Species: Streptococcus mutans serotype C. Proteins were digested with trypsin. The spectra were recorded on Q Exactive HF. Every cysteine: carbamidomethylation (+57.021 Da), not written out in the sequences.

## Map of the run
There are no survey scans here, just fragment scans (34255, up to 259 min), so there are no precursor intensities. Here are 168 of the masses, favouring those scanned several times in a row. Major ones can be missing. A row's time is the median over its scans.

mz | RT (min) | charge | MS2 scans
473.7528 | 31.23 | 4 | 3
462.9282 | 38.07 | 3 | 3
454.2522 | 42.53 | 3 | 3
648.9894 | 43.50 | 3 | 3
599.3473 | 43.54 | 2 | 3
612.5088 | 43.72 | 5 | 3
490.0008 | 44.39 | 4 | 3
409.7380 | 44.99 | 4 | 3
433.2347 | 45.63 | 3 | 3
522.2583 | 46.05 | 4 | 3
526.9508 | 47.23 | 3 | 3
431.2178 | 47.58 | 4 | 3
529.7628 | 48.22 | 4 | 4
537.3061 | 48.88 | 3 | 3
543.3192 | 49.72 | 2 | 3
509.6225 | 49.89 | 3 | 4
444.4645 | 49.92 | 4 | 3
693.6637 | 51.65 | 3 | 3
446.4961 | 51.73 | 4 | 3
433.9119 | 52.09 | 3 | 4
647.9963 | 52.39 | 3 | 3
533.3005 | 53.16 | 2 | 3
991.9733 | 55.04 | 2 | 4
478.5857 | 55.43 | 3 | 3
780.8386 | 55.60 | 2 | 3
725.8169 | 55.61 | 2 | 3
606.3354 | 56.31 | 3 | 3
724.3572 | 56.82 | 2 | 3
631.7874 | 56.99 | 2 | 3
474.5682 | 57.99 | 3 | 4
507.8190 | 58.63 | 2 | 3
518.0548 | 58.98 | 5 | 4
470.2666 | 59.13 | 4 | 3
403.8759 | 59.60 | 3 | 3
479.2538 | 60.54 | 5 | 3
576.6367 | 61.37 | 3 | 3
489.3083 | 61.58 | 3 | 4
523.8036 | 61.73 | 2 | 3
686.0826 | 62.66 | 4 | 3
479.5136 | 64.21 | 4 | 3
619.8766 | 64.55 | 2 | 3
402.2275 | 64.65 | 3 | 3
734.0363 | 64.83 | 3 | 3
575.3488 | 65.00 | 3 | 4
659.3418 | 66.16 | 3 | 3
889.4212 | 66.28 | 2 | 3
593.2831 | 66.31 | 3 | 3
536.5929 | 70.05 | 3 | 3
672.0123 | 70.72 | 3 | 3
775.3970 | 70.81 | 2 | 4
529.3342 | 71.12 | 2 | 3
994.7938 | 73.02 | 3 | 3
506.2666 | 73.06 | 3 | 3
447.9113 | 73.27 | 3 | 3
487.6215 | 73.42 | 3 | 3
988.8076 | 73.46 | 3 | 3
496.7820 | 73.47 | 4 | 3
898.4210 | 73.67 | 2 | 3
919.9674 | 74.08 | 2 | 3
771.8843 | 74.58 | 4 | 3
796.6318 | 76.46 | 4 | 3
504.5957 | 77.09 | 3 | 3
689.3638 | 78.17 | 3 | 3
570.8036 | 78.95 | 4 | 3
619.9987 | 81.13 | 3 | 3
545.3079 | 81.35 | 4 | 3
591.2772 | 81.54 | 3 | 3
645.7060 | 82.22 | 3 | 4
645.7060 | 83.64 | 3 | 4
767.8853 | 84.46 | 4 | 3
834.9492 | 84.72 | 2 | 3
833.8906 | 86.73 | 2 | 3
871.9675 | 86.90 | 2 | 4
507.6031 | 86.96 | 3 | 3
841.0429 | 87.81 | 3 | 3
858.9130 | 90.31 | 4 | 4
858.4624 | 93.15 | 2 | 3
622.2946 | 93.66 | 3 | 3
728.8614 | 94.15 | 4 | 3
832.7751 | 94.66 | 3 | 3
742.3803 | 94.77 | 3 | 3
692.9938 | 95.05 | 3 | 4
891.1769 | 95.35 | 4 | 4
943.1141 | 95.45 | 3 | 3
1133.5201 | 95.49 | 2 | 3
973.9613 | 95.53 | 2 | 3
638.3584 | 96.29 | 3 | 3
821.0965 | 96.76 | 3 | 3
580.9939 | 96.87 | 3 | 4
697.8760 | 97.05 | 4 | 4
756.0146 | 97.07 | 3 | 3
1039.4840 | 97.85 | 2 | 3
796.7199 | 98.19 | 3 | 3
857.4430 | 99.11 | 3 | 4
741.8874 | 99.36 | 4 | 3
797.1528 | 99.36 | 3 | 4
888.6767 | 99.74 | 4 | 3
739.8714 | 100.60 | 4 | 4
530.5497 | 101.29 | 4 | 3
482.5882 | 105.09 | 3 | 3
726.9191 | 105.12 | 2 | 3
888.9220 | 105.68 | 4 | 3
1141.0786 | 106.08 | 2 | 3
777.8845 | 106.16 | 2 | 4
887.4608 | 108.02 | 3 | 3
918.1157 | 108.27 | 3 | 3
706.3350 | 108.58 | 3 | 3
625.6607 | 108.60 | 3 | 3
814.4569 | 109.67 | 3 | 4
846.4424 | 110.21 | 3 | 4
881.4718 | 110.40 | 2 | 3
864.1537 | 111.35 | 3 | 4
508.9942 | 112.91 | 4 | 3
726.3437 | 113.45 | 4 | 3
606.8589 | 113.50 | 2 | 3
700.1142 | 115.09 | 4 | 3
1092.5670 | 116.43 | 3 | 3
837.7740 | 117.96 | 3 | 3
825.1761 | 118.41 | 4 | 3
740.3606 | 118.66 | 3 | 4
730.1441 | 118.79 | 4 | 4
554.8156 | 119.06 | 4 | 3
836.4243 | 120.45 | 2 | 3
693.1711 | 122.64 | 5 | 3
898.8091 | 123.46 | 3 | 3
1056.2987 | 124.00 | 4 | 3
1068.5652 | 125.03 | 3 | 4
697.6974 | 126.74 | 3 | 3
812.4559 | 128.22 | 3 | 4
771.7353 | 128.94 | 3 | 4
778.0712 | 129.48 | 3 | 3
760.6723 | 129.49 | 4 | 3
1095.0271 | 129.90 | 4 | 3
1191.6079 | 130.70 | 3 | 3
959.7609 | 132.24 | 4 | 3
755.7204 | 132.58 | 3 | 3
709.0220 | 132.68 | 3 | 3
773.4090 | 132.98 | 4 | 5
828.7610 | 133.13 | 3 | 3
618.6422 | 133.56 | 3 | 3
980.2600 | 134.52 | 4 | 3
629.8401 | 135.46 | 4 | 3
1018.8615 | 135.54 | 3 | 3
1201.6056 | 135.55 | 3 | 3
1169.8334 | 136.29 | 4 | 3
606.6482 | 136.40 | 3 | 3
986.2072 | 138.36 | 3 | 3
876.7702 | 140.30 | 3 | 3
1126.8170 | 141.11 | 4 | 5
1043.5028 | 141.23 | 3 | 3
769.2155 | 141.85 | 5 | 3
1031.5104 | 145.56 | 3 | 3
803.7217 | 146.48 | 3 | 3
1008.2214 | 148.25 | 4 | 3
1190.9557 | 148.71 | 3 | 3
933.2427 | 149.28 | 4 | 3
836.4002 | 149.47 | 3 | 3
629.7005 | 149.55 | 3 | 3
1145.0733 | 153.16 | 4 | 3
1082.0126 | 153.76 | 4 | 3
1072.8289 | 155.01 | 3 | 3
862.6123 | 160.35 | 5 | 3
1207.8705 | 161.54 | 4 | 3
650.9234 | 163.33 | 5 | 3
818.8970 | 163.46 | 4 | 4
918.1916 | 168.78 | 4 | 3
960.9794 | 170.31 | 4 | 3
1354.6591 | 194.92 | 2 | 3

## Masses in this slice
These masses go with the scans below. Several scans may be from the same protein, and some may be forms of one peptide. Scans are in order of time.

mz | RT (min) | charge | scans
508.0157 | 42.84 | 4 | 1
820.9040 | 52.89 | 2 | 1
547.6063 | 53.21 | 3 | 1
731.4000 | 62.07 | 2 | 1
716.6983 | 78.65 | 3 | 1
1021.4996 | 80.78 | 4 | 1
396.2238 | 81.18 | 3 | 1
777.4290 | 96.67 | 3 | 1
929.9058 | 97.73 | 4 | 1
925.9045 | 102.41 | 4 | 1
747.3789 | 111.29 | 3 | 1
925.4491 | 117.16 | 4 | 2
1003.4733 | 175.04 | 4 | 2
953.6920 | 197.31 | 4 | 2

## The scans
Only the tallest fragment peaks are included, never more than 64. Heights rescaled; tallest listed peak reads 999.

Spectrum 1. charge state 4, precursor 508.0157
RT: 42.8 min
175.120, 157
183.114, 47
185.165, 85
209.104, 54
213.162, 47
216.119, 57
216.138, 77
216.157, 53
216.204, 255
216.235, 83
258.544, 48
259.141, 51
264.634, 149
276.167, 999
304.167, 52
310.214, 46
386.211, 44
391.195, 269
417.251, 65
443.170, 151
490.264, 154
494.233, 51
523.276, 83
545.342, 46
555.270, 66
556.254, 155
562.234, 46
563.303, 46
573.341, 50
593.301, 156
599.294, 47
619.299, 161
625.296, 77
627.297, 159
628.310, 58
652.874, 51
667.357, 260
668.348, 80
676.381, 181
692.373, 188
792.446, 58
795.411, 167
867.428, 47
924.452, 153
First choice: MKFVGLVGSNAEQSYNRK via the M+1 peak
Reliability: probable, 90%
Other candidates: none in contention
Peaks accounted for:
175.120, 157 [unknown]
183.114, 47 [unknown]
185.165, 85 [unknown]
209.104, 54 [unknown]
213.162, 47 [unknown]
216.119, 57 [unknown]
216.138, 77 [unknown]
216.157, 53 [unknown]
216.204, 255 [unknown]
216.235, 83 [unknown]
258.544, 48 [unknown]
259.141, 51 [unknown]
264.634, 149 [unknown]
276.167, 999 [unknown]
304.167, 52 [internal FVG]
310.214, 46 [unknown]
386.211, 44 [unknown]
391.195, 269 [unknown]
417.251, 65 [y3]
443.170, 151 [unknown]
490.264, 154 [unknown]
494.233, 51 [unknown]
523.276, 83 [unknown]
545.342, 46 [unknown]
555.270, 66 [y9^2]
556.254, 155 [unknown]
562.234, 46 [unknown]
563.303, 46 [b5]
573.341, 50 [unknown]
593.301, 156 [unknown]
599.294, 47 [unknown]
619.299, 161 [unknown]
625.296, 77 [unknown]
627.297, 159 [y11^2]
628.310, 58 [unknown]
652.874, 51 [unknown]
667.357, 260 [y5]
668.348, 80 [unknown]
676.381, 181 [b6]
692.373, 188 [unknown]
792.446, 58 [unknown]
795.411, 167 [y6]
867.428, 47 [unknown]
924.452, 153 [y7]

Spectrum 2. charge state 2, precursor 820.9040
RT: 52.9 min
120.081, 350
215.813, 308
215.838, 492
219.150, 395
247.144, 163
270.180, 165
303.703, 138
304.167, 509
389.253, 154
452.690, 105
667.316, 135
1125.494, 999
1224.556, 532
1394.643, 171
First choice: FVGLVGSNAEQSYNR
Reliability: probable, 90%
Other candidates: none in contention
Peaks accounted for:
120.081, 350 [imm(F)]
215.813, 308 [unknown]
215.838, 492 [unknown]
219.150, 395 [a2]
247.144, 163 [b2]
270.180, 165 [internal VGL]
303.703, 138 [unknown]
304.167, 509 [b3]
389.253, 154 [unknown]
452.690, 105 [unknown]
667.316, 135 [y5]
1125.494, 999 [y10]
1224.556, 532 [y11]
1394.643, 171 [unknown]

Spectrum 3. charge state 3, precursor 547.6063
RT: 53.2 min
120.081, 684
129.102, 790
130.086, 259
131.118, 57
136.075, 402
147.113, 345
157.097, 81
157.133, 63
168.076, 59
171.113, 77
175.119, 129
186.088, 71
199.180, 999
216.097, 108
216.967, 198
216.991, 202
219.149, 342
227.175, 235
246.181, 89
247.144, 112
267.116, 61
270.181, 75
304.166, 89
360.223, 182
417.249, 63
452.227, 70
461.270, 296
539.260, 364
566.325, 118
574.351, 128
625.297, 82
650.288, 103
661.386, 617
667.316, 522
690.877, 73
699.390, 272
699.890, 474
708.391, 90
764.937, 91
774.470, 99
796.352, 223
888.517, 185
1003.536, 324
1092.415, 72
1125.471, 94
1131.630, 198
The same neutral mass as scan 2, at another charge and at about the same time. Shared peaks include that scan's b2, b3 and y5.
First choice: FVGLVGSNAEQSYNR
Reliability: secure, 99%
Other candidates: none in contention
Peaks accounted for:
120.081, 684 [imm(F)]
129.102, 790 [unknown]
130.086, 259 [unknown]
131.118, 57 [unknown]
136.075, 402 [imm(Y)]
147.113, 345 [unknown]
157.097, 81 [unknown]
157.133, 63 [unknown]
168.076, 59 [unknown]
171.113, 77 [unknown]
175.119, 129 [y1]
186.088, 71 [unknown]
199.180, 999 [unknown]
216.097, 108 [unknown]
216.967, 198 [unknown]
216.991, 202 [unknown]
219.149, 342 [a2]
227.175, 235 [unknown]
246.181, 89 [unknown]
247.144, 112 [b2]
267.116, 61 [unknown]
270.181, 75 [internal VGL]
304.166, 89 [b3]
360.223, 182 [unknown]
417.249, 63 [b4]
452.227, 70 [y3]
461.270, 296 [unknown]
539.260, 364 [y4]
566.325, 118 [unknown]
574.351, 128 [unknown]
625.297, 82 [unknown]
650.288, 103 [y5-NH3]
661.386, 617 [unknown]
667.316, 522 [y5]
690.877, 73 [unknown]
699.390, 272 [unknown]
699.890, 474 [unknown]
708.391, 90 [unknown]
764.937, 91 [unknown]
774.470, 99 [unknown]
796.352, 223 [y6]
888.517, 185 [unknown]
1003.536, 324 [unknown]
1092.415, 72 [unknown]
1125.471, 94 [unknown]
1131.630, 198 [unknown]
Looks chimeric with: ILQGVKDNLSLTNVK (3+, m/z 547.99): 147.11 y1, 227.18 b2, 246.18 y2, 360.22 y3, 461.27 y4, 574.35 y5, 661.39 y6, 774.47 y7, 888.52 y8, 1003.54 y9, 1131.63 y10

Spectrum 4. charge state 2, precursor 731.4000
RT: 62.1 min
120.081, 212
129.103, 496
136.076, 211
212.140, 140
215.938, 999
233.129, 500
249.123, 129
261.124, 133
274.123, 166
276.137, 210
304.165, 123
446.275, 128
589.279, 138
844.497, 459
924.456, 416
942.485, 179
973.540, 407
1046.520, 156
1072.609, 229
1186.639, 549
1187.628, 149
First choice: M[+15.9949]KNVEWVIGTLR
Reliability: probable, 90%
Other candidates: none in contention
Peaks accounted for:
120.081, 212 [unknown]
129.103, 496 [unknown]
136.076, 211 [unknown]
212.140, 140 [b2-CH4SO]
215.938, 999 [unknown]
233.129, 500 [unknown]
249.123, 129 [unknown]
261.124, 133 [unknown]
274.123, 166 [unknown]
276.137, 210 [b2]
304.165, 123 [unknown]
446.275, 128 [y4]
589.279, 138 [unknown]
844.497, 459 [y7]
924.456, 416 [unknown]
942.485, 179 [unknown]
973.540, 407 [y8]
1046.520, 156 [unknown]
1072.609, 229 [y9]
1186.639, 549 [y10]
1187.628, 149 [unknown]

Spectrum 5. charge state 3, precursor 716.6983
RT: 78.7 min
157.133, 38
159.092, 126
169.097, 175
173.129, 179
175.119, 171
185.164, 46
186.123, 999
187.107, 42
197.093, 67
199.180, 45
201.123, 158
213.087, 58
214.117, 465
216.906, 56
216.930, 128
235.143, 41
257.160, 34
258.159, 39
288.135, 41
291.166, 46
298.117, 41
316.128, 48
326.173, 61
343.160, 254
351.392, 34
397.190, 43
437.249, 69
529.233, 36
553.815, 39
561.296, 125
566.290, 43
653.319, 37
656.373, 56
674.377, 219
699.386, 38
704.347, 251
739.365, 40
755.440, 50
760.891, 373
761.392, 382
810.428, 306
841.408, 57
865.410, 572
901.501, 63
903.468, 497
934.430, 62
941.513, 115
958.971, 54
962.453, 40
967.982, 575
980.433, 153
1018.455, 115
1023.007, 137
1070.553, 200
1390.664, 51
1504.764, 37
First choice: NVEWVIGTLRN[+0.9840]GNQEYVR
Reliability: secure, 98%
Other candidates: none in contention
Peaks accounted for:
157.133, 38 [unknown]
159.092, 126 [imm(W)]
169.097, 175 [unknown]
173.129, 179 [unknown]
175.119, 171 [y1]
185.164, 46 [unknown]
186.123, 999 [a2]
187.107, 42 [unknown]
197.093, 67 [b2-NH3]
199.180, 45 [unknown]
201.123, 158 [unknown]
213.087, 58 [unknown]
214.117, 465 [b2]
216.906, 56 [unknown]
216.930, 128 [unknown]
235.143, 41 [unknown]
257.160, 34 [y2-NH3]
258.159, 39 [unknown]
288.135, 41 [internal EW-CO]
291.166, 46 [unknown]
298.117, 41 [internal EW-H2O]
316.128, 48 [internal EW]
326.173, 61 [unknown]
343.160, 254 [b3]
351.392, 34 [unknown]
397.190, 43 [unknown]
437.249, 69 [y3]
529.233, 36 [b4]
553.815, 39 [unknown]
561.296, 125 [unknown]
566.290, 43 [y4]
653.319, 37 [unknown]
656.373, 56 [unknown]
674.377, 219 [unknown]
699.386, 38 [unknown]
704.347, 251 [y12^2]
739.365, 40 [unknown]
755.440, 50 [unknown]
760.891, 373 [y13^2]
761.392, 382 [y13^2+i]
810.428, 306 [y14^2]
841.408, 57 [unknown]
865.410, 572 [y7]
901.501, 63 [unknown]
903.468, 497 [y15^2]
934.430, 62 [unknown]
941.513, 115 [unknown]
958.971, 54 [y16-H2O^2]
962.453, 40 [unknown]
967.982, 575 [y16^2]
980.433, 153 [y8]
1018.455, 115 [unknown]
1023.007, 137 [unknown]
1070.553, 200 [unknown]
1390.664, 51 [y12-NH3]
1504.764, 37 [unknown]

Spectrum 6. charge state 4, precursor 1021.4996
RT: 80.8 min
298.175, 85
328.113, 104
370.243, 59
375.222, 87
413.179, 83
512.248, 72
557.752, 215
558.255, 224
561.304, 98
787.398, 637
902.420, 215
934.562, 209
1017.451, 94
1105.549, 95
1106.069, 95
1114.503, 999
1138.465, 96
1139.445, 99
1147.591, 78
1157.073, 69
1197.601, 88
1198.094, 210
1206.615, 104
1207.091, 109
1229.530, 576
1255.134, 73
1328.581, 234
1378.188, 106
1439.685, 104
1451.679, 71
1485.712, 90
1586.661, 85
First choice: LQKPKPIEPE[+14.0157]DLDCNHPIATTITEVDPDDPEWVEK
Reliability: outside chance, 15%
Other candidates: LQKPKPIEPEDLD[+14.0157]CNHPIATTITEVDPDDPEWVEK - outside chance, 10%; LQKPKPIEPED[+14.0157]LDCNHPIATTITEVDPDDPEWVEK - outside chance, 10%
Peaks accounted for (top candidate):
298.175, 85 [unknown]
328.113, 104 [internal DPD]
370.243, 59 [b3]
375.222, 87 [y3]
413.179, 83 [internal PEW]
512.248, 72 [internal PEWV]
557.752, 215 [y9^2]
558.255, 224 [y9^2+i]
561.304, 98 [y4]
787.398, 637 [y6]
902.420, 215 [y7]
934.562, 209 [b8]
1017.451, 94 [y8]
1105.549, 95 [b19^2]
1106.069, 95 [unknown]
1114.503, 999 [y9]
1138.465, 96 [unknown]
1139.445, 99 [unknown]
1147.591, 78 [b20-NH3^2]
1157.073, 69 [unknown]
1197.601, 88 [b21-H2O^2]
1198.094, 210 [b21-NH3^2]
1206.615, 104 [b21^2]
1207.091, 109 [unknown]
1229.530, 576 [y10]
1255.134, 73 [unknown]
1328.581, 234 [y11]
1378.188, 106 [b24^2]
1439.685, 104 [unknown]
1451.679, 71 [unknown]
1485.712, 90 [unknown]
1586.661, 85 [unknown]

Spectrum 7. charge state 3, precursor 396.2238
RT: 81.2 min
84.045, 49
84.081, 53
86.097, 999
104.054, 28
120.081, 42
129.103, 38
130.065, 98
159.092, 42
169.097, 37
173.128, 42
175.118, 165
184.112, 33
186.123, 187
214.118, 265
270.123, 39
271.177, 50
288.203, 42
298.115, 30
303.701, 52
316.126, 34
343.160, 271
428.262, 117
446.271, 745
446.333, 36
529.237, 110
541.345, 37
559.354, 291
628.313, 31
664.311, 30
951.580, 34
Against scan 5, this peptide measures about 961.42 Da lighter. Shared peaks include that scan's b2, b3, b4 and y1.
First choice: NVEWVIGTLR
Reliability: secure, 99%
Other candidates: none in contention
Peaks accounted for:
84.045, 49 [imm(E-H2O)]
84.081, 53 [unknown]
86.097, 999 [imm(L/I)]
104.054, 28 [unknown]
120.081, 42 [unknown]
129.103, 38 [unknown]
130.065, 98 [unknown]
159.092, 42 [imm(W)]
169.097, 37 [unknown]
173.128, 42 [unknown]
175.118, 165 [y1]
184.112, 33 [unknown]
186.123, 187 [a2]
214.118, 265 [b2]
270.123, 39 [unknown]
271.177, 50 [y2-NH3]
288.203, 42 [y2]
298.115, 30 [internal EW-H2O]
303.701, 52 [unknown]
316.126, 34 [internal EW]
343.160, 271 [b3]
428.262, 117 [y4-H2O]
446.271, 745 [y4]
446.333, 36 [unknown]
529.237, 110 [b4]
541.345, 37 [y5-H2O]
559.354, 291 [y5]
628.313, 31 [b5]
664.311, 30 [unknown]
951.580, 34 [unknown]

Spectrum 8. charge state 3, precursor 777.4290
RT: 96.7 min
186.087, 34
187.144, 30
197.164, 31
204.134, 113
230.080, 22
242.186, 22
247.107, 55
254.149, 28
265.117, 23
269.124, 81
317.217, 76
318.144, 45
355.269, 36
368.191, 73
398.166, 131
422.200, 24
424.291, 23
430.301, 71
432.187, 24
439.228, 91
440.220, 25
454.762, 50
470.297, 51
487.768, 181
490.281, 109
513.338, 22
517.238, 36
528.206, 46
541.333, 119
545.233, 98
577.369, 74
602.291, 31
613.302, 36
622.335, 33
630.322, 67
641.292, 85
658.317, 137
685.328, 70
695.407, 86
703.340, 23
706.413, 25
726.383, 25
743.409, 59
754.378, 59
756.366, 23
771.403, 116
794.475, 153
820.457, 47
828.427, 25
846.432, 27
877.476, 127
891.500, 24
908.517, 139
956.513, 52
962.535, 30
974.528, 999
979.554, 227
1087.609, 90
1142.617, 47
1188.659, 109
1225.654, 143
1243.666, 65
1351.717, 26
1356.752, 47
First choice: KILDAPGVNAYTLPGNEFLLGK
Reliability: secure, 99%
Other candidates: none in contention
Peaks accounted for:
186.087, 34 [internal NA]
187.144, 30 [unknown]
197.164, 31 [unknown]
204.134, 113 [y2]
230.080, 22 [unknown]
242.186, 22 [b2]
247.107, 55 [internal YT-H2O]
254.149, 28 [internal PGV]
265.117, 23 [internal YT]
269.124, 81 [internal PGN]
317.217, 76 [y3]
318.144, 45 [unknown]
355.269, 36 [b3]
368.191, 73 [internal PGVN]
398.166, 131 [internal PGNE]
422.200, 24 [unknown]
424.291, 23 [unknown]
430.301, 71 [y4]
432.187, 24 [unknown]
439.228, 91 [internal PGVNA]
440.220, 25 [unknown]
454.762, 50 [b9^2]
470.297, 51 [b4]
487.768, 181 [y9^2]
490.281, 109 [b10^2]
513.338, 22 [a5]
517.238, 36 [unknown]
528.206, 46 [unknown]
541.333, 119 [b5]
545.233, 98 [internal PGNEF]
577.369, 74 [y5]
602.291, 31 [internal PGVNAY]
613.302, 36 [unknown]
622.335, 33 [b12^2]
630.322, 67 [unknown]
641.292, 85 [unknown]
658.317, 137 [internal PGNEFL]
685.328, 70 [unknown]
695.407, 86 [b7]
703.340, 23 [unknown]
706.413, 25 [y6]
726.383, 25 [unknown]
743.409, 59 [unknown]
754.378, 59 [unknown]
756.366, 23 [unknown]
771.403, 116 [unknown]
794.475, 153 [b8]
820.457, 47 [y7]
828.427, 25 [unknown]
846.432, 27 [unknown]
877.476, 127 [y8]
891.500, 24 [unknown]
908.517, 139 [b9]
956.513, 52 [y9-H2O]
962.535, 30 [b10-NH3]
974.528, 999 [y9]
979.554, 227 [b10]
1087.609, 90 [y10]
1142.617, 47 [b11]
1188.659, 109 [y11]
1225.654, 143 [b12-H2O]
1243.666, 65 [b12]
1351.717, 26 [y12]
1356.752, 47 [b13]

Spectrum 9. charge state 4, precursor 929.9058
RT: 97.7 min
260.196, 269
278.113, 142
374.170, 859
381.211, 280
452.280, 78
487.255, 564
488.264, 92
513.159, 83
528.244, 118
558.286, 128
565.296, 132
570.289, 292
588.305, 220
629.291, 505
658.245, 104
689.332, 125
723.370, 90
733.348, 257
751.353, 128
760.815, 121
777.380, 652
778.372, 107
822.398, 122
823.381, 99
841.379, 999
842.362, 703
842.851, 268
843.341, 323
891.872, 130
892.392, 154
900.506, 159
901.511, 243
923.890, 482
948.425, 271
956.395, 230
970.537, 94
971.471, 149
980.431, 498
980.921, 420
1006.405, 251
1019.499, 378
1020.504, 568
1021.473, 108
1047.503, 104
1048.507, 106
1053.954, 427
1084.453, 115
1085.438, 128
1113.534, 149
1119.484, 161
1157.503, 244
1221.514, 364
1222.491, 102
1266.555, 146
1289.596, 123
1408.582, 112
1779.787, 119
First choice: AMPFELTYADDNNQFLYYNNAHQDPDTM[+15.9949]YAK
Reliability: probable, 90%
Other candidates: none in contention
Peaks accounted for:
260.196, 269 [unknown]
278.113, 142 [unknown]
374.170, 859 [internal PFE]
381.211, 280 [y3]
452.280, 78 [unknown]
487.255, 564 [internal PFEL]
488.264, 92 [unknown]
513.159, 83 [unknown]
528.244, 118 [y4]
558.286, 128 [unknown]
565.296, 132 [y5-CH4SO]
570.289, 292 [unknown]
588.305, 220 [unknown]
629.291, 505 [y5]
658.245, 104 [unknown]
689.332, 125 [b6]
723.370, 90 [unknown]
733.348, 257 [unknown]
751.353, 128 [unknown]
760.815, 121 [y13^2]
777.380, 652 [unknown]
778.372, 107 [unknown]
822.398, 122 [unknown]
823.381, 99 [y7-H2O]
841.379, 999 [y7]
842.362, 703 [y14^2]
842.851, 268 [unknown]
843.341, 323 [unknown]
891.872, 130 [unknown]
892.392, 154 [unknown]
900.506, 159 [unknown]
901.511, 243 [unknown]
923.890, 482 [y15^2]
948.425, 271 [y16-CH4SO^2]
956.395, 230 [y8]
970.537, 94 [unknown]
971.471, 149 [unknown]
980.431, 498 [y16^2]
980.921, 420 [unknown]
1006.405, 251 [unknown]
1019.499, 378 [unknown]
1020.504, 568 [unknown]
1021.473, 108 [unknown]
1047.503, 104 [unknown]
1048.507, 106 [unknown]
1053.954, 427 [y17^2]
1084.453, 115 [y9]
1085.438, 128 [unknown]
1113.534, 149 [unknown]
1119.484, 161 [unknown]
1157.503, 244 [unknown]
1221.514, 364 [y10]
1222.491, 102 [unknown]
1266.555, 146 [unknown]
1289.596, 123 [unknown]
1408.582, 112 [unknown]
1779.787, 119 [unknown]

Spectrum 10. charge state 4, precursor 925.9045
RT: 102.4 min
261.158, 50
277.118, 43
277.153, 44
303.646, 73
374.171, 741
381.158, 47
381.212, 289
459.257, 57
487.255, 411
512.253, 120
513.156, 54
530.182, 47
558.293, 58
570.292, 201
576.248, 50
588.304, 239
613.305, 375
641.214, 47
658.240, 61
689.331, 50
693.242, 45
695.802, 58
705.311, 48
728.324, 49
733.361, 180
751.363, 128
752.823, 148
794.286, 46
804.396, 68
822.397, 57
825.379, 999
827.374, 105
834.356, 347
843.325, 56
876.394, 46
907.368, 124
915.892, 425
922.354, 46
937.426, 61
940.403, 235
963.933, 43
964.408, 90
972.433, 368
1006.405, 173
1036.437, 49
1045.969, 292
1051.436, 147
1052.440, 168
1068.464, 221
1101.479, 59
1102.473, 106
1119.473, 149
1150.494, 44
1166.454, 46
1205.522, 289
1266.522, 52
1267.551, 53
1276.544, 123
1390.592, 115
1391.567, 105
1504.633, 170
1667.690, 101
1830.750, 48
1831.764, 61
Against scan 9, the neutral mass is about 16.01 Da lighter. Shared peaks include that scan's b6 and y3. Moved by the same mass, divided by the ion's charge: that scan's y7 to 825.38, y8 to 940.40, y9 to 1068.46, y10 to 1205.52, y13^2 to 752.82.
First choice: AMPFELTYADDNNQFLYYNNAHQDPDTMYAK
Reliability: secure, 99%
Other candidates: none in contention
Peaks accounted for:
261.158, 50 [internal FL]
277.118, 43 [internal FE]
277.153, 44 [internal LY]
303.646, 73 [unknown]
374.171, 741 [internal PFE]
381.158, 47 [unknown]
381.212, 289 [y3]
459.257, 57 [unknown]
487.255, 411 [internal PFEL]
512.253, 120 [y4]
513.156, 54 [unknown]
530.182, 47 [unknown]
558.293, 58 [unknown]
570.292, 201 [unknown]
576.248, 50 [b5]
588.304, 239 [internal PFELT]
613.305, 375 [y5]
641.214, 47 [unknown]
658.240, 61 [unknown]
689.331, 50 [b6]
693.242, 45 [unknown]
695.802, 58 [y12^2]
705.311, 48 [unknown]
728.324, 49 [y6]
733.361, 180 [unknown]
751.363, 128 [internal PFELTY]
752.823, 148 [y13^2]
794.286, 46 [unknown]
804.396, 68 [unknown]
822.397, 57 [unknown]
825.379, 999 [y7]
827.374, 105 [unknown]
834.356, 347 [y14^2]
843.325, 56 [unknown]
876.394, 46 [unknown]
907.368, 124 [y15-NH3^2]
915.892, 425 [y15^2]
922.354, 46 [unknown]
937.426, 61 [unknown]
940.403, 235 [y8]
963.933, 43 [y16-NH3^2]
964.408, 90 [unknown]
972.433, 368 [y16^2]
1006.405, 173 [unknown]
1036.437, 49 [unknown]
1045.969, 292 [y17^2]
1051.436, 147 [y9-NH3]
1052.440, 168 [y9-NH3+i]
1068.464, 221 [y9]
1101.479, 59 [y18-NH3^2]
1102.473, 106 [unknown]
1119.473, 149 [unknown]
1150.494, 44 [unknown]
1166.454, 46 [unknown]
1205.522, 289 [y10]
1266.522, 52 [unknown]
1267.551, 53 [unknown]
1276.544, 123 [y11]
1390.592, 115 [y12]
1391.567, 105 [unknown]
1504.633, 170 [y13]
1667.690, 101 [y14]
1830.750, 48 [y15]
1831.764, 61 [y15+i]

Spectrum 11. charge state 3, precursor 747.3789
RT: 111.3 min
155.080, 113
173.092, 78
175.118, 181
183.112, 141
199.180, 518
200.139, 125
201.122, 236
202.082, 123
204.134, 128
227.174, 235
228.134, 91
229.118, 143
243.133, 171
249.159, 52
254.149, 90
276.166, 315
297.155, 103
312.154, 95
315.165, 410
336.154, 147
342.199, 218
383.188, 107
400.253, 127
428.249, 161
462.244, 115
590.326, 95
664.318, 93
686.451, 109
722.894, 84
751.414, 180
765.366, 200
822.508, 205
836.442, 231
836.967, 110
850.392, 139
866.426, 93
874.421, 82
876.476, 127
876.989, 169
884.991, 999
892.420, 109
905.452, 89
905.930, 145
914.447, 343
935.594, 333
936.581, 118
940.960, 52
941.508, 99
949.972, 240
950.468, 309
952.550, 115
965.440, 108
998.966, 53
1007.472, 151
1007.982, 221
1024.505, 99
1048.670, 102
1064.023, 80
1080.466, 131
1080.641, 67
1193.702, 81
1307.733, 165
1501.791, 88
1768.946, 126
First choice: ILDAPGVNAYTLPGNEFLLGK with a calcium ion in place of two protons (+37.947 Da); the site is not settled
Reliability: outside chance, 30%
Other candidates: none in contention
Peaks accounted for:
155.080, 113 [unknown]
173.092, 78 [unknown]
175.118, 181 [unknown]
183.112, 141 [unknown]
199.180, 518 [a2]
200.139, 125 [unknown]
201.122, 236 [unknown]
202.082, 123 [unknown]
204.134, 128 [y2]
227.174, 235 [b2]
228.134, 91 [unknown]
229.118, 143 [unknown]
243.133, 171 [unknown]
249.159, 52 [unknown]
254.149, 90 [internal PGV]
276.166, 315 [unknown]
297.155, 103 [unknown]
312.154, 95 [unknown]
315.165, 410 [unknown]
336.154, 147 [internal AYT]
342.199, 218 [b3]
383.188, 107 [unknown]
400.253, 127 [unknown]
428.249, 161 [unknown]
462.244, 115 [unknown]
590.326, 95 [unknown]
664.318, 93 [unknown]
686.451, 109 [unknown]
722.894, 84 [unknown]
751.414, 180 [unknown]
765.366, 200 [unknown]
822.508, 205 [unknown]
836.442, 231 [unknown]
836.967, 110 [unknown]
850.392, 139 [unknown]
866.426, 93 [unknown]
874.421, 82 [unknown]
876.476, 127 [unknown]
876.989, 169 [unknown]
884.991, 999 [unknown]
892.420, 109 [unknown]
905.452, 89 [y17-H2O^2]
905.930, 145 [y17-NH3^2]
914.447, 343 [y17^2]
935.594, 333 [unknown]
936.581, 118 [unknown]
940.960, 52 [y18-H2O^2]
941.508, 99 [unknown]
949.972, 240 [y18^2]
950.468, 309 [y18^2+i]
952.550, 115 [unknown]
965.440, 108 [unknown]
998.966, 53 [y19-NH3^2]
1007.472, 151 [y19^2]
1007.982, 221 [y19^2+i]
1024.505, 99 [unknown]
1048.670, 102 [unknown]
1064.023, 80 [y20^2]
1080.466, 131 [unknown]
1080.641, 67 [unknown]
1193.702, 81 [unknown]
1307.733, 165 [unknown]
1501.791, 88 [unknown]
1768.946, 126 [unknown]

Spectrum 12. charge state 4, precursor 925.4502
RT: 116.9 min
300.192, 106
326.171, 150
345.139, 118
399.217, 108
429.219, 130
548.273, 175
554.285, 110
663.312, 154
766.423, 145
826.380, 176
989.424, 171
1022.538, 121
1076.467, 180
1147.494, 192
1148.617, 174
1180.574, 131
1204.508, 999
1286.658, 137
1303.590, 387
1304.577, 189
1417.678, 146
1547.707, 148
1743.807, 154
First choice: SVLEWLSCEVHPFENKPVMIVGASYYDQGTSR
Reliability: probable, 90%
Other candidates: none in contention
Peaks accounted for:
300.192, 106 [b3]
326.171, 150 [unknown]
345.139, 118 [unknown]
399.217, 108 [unknown]
429.219, 130 [unknown]
548.273, 175 [y5]
554.285, 110 [unknown]
663.312, 154 [y6]
766.423, 145 [unknown]
826.380, 176 [y7]
989.424, 171 [y8]
1022.538, 121 [unknown]
1076.467, 180 [y9]
1147.494, 192 [y10]
1148.617, 174 [unknown]
1180.574, 131 [unknown]
1204.508, 999 [y11]
1286.658, 137 [unknown]
1303.590, 387 [y12]
1304.577, 189 [unknown]
1417.678, 146 [unknown]
1547.707, 148 [y14]
1743.807, 154 [y16]

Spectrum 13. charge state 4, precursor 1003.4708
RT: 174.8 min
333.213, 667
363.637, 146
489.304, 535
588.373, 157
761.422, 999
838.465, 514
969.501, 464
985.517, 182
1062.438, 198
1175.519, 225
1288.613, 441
First choice: AKEAFDDNGNIINQGTVDFLETCLDNFMSYVGVVSK
Reliability: uncertain, 60%
Other candidates: none in contention
Peaks accounted for:
333.213, 667 [y3]
363.637, 146 [unknown]
489.304, 535 [y5]
588.373, 157 [y6]
761.422, 999 [unknown]
838.465, 514 [y8]
969.501, 464 [y9]
985.517, 182 [unknown]
1062.438, 198 [b10]
1175.519, 225 [b11]
1288.613, 441 [b12]

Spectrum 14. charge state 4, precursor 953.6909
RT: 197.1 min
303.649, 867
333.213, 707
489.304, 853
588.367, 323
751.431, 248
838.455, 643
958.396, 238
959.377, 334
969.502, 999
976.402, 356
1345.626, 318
First choice: EAFDDNGNIINQGTVDFLETCLDNFMSYVGVVSK
Reliability: uncertain, 60%
Other candidates: none in contention
Peaks accounted for:
303.649, 867 [unknown]
333.213, 707 [y3]
489.304, 853 [y5]
588.367, 323 [y6]
751.431, 248 [y7]
838.455, 643 [y8]
958.396, 238 [b9-H2O]
959.377, 334 [b9-NH3]
969.502, 999 [y9]
976.402, 356 [b9]
1345.626, 318 [y12]

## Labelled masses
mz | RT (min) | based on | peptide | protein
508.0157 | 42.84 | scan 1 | MKFVGLVGSNAEQSYNRK via the M+1 peak | NAD(P)H-dependent oxidoreductase (A0AAX1K3Y3)
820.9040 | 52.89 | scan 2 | FVGLVGSNAEQSYNR | NAD(P)H-dependent oxidoreductase (A0AAX1K3Y3)
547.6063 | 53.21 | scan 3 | FVGLVGSNAEQSYNR | NAD(P)H-dependent oxidoreductase (A0AAX1K3Y3)
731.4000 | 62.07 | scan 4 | M[+15.9949]KNVEWVIGTLR | NAD(P)H-dependent oxidoreductase (A0AAX1K3Y3)
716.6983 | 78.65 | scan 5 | NVEWVIGTLRN[+0.9840]GNQEYVR | NAD(P)H-dependent oxidoreductase (A0AAX1K3Y3)
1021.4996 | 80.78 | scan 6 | LQKPKPIEPE[+14.0157]DLDCNHPIATTITEVDPDDPEWVEK (only a guess) | NAD(P)H-dependent oxidoreductase (A0AAX1K3Y3), if the peptide is right
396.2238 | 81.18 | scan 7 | NVEWVIGTLR | NAD(P)H-dependent oxidoreductase (A0AAX1K3Y3)
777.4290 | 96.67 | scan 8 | KILDAPGVNAYTLPGNEFLLGK | NAD(P)H-dependent oxidoreductase (A0AAX1K3Y3)
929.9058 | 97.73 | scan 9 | AMPFELTYADDNNQFLYYNNAHQDPDTM[+15.9949]YAK | NAD(P)H-dependent oxidoreductase (A0AAX1K3Y3)
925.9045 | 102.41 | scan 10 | AMPFELTYADDNNQFLYYNNAHQDPDTMYAK | NAD(P)H-dependent oxidoreductase (A0AAX1K3Y3)
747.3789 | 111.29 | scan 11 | ILDAPGVNAYTLPGNEFLLGK and a calcium ion in place of two protons (+37.947 Da), position not fixed by the fragments (only a guess) | NAD(P)H-dependent oxidoreductase (A0AAX1K3Y3), if the peptide is right
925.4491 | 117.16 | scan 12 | SVLEWLSCEVHPFENKPVMIVGASYYDQGTSR | NAD(P)H-dependent oxidoreductase (A0AAX1K3Y3)
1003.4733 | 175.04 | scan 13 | AKEAFDDNGNIINQGTVDFLETCLDNFMSYVGVVSK (uncertain) | NAD(P)H-dependent oxidoreductase (A0AAX1K3Y3), if the peptide is right
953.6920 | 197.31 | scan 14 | EAFDDNGNIINQGTVDFLETCLDNFMSYVGVVSK (uncertain) | NAD(P)H-dependent oxidoreductase (A0AAX1K3Y3), if the peptide is right

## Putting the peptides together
- Scans 1, 2, 3, 4, 5, 7, 8, 9, 10 and 12: 8 peptides of NAD(P)H-dependent oxidoreductase (IGS65_002795, A0AAX1K3Y3). These scans cover residues 1-18, 86-117, 124-145, 248-278 and 300-319 of its 418 residues. Scans 6, 11, 13 and 14 may belong here too.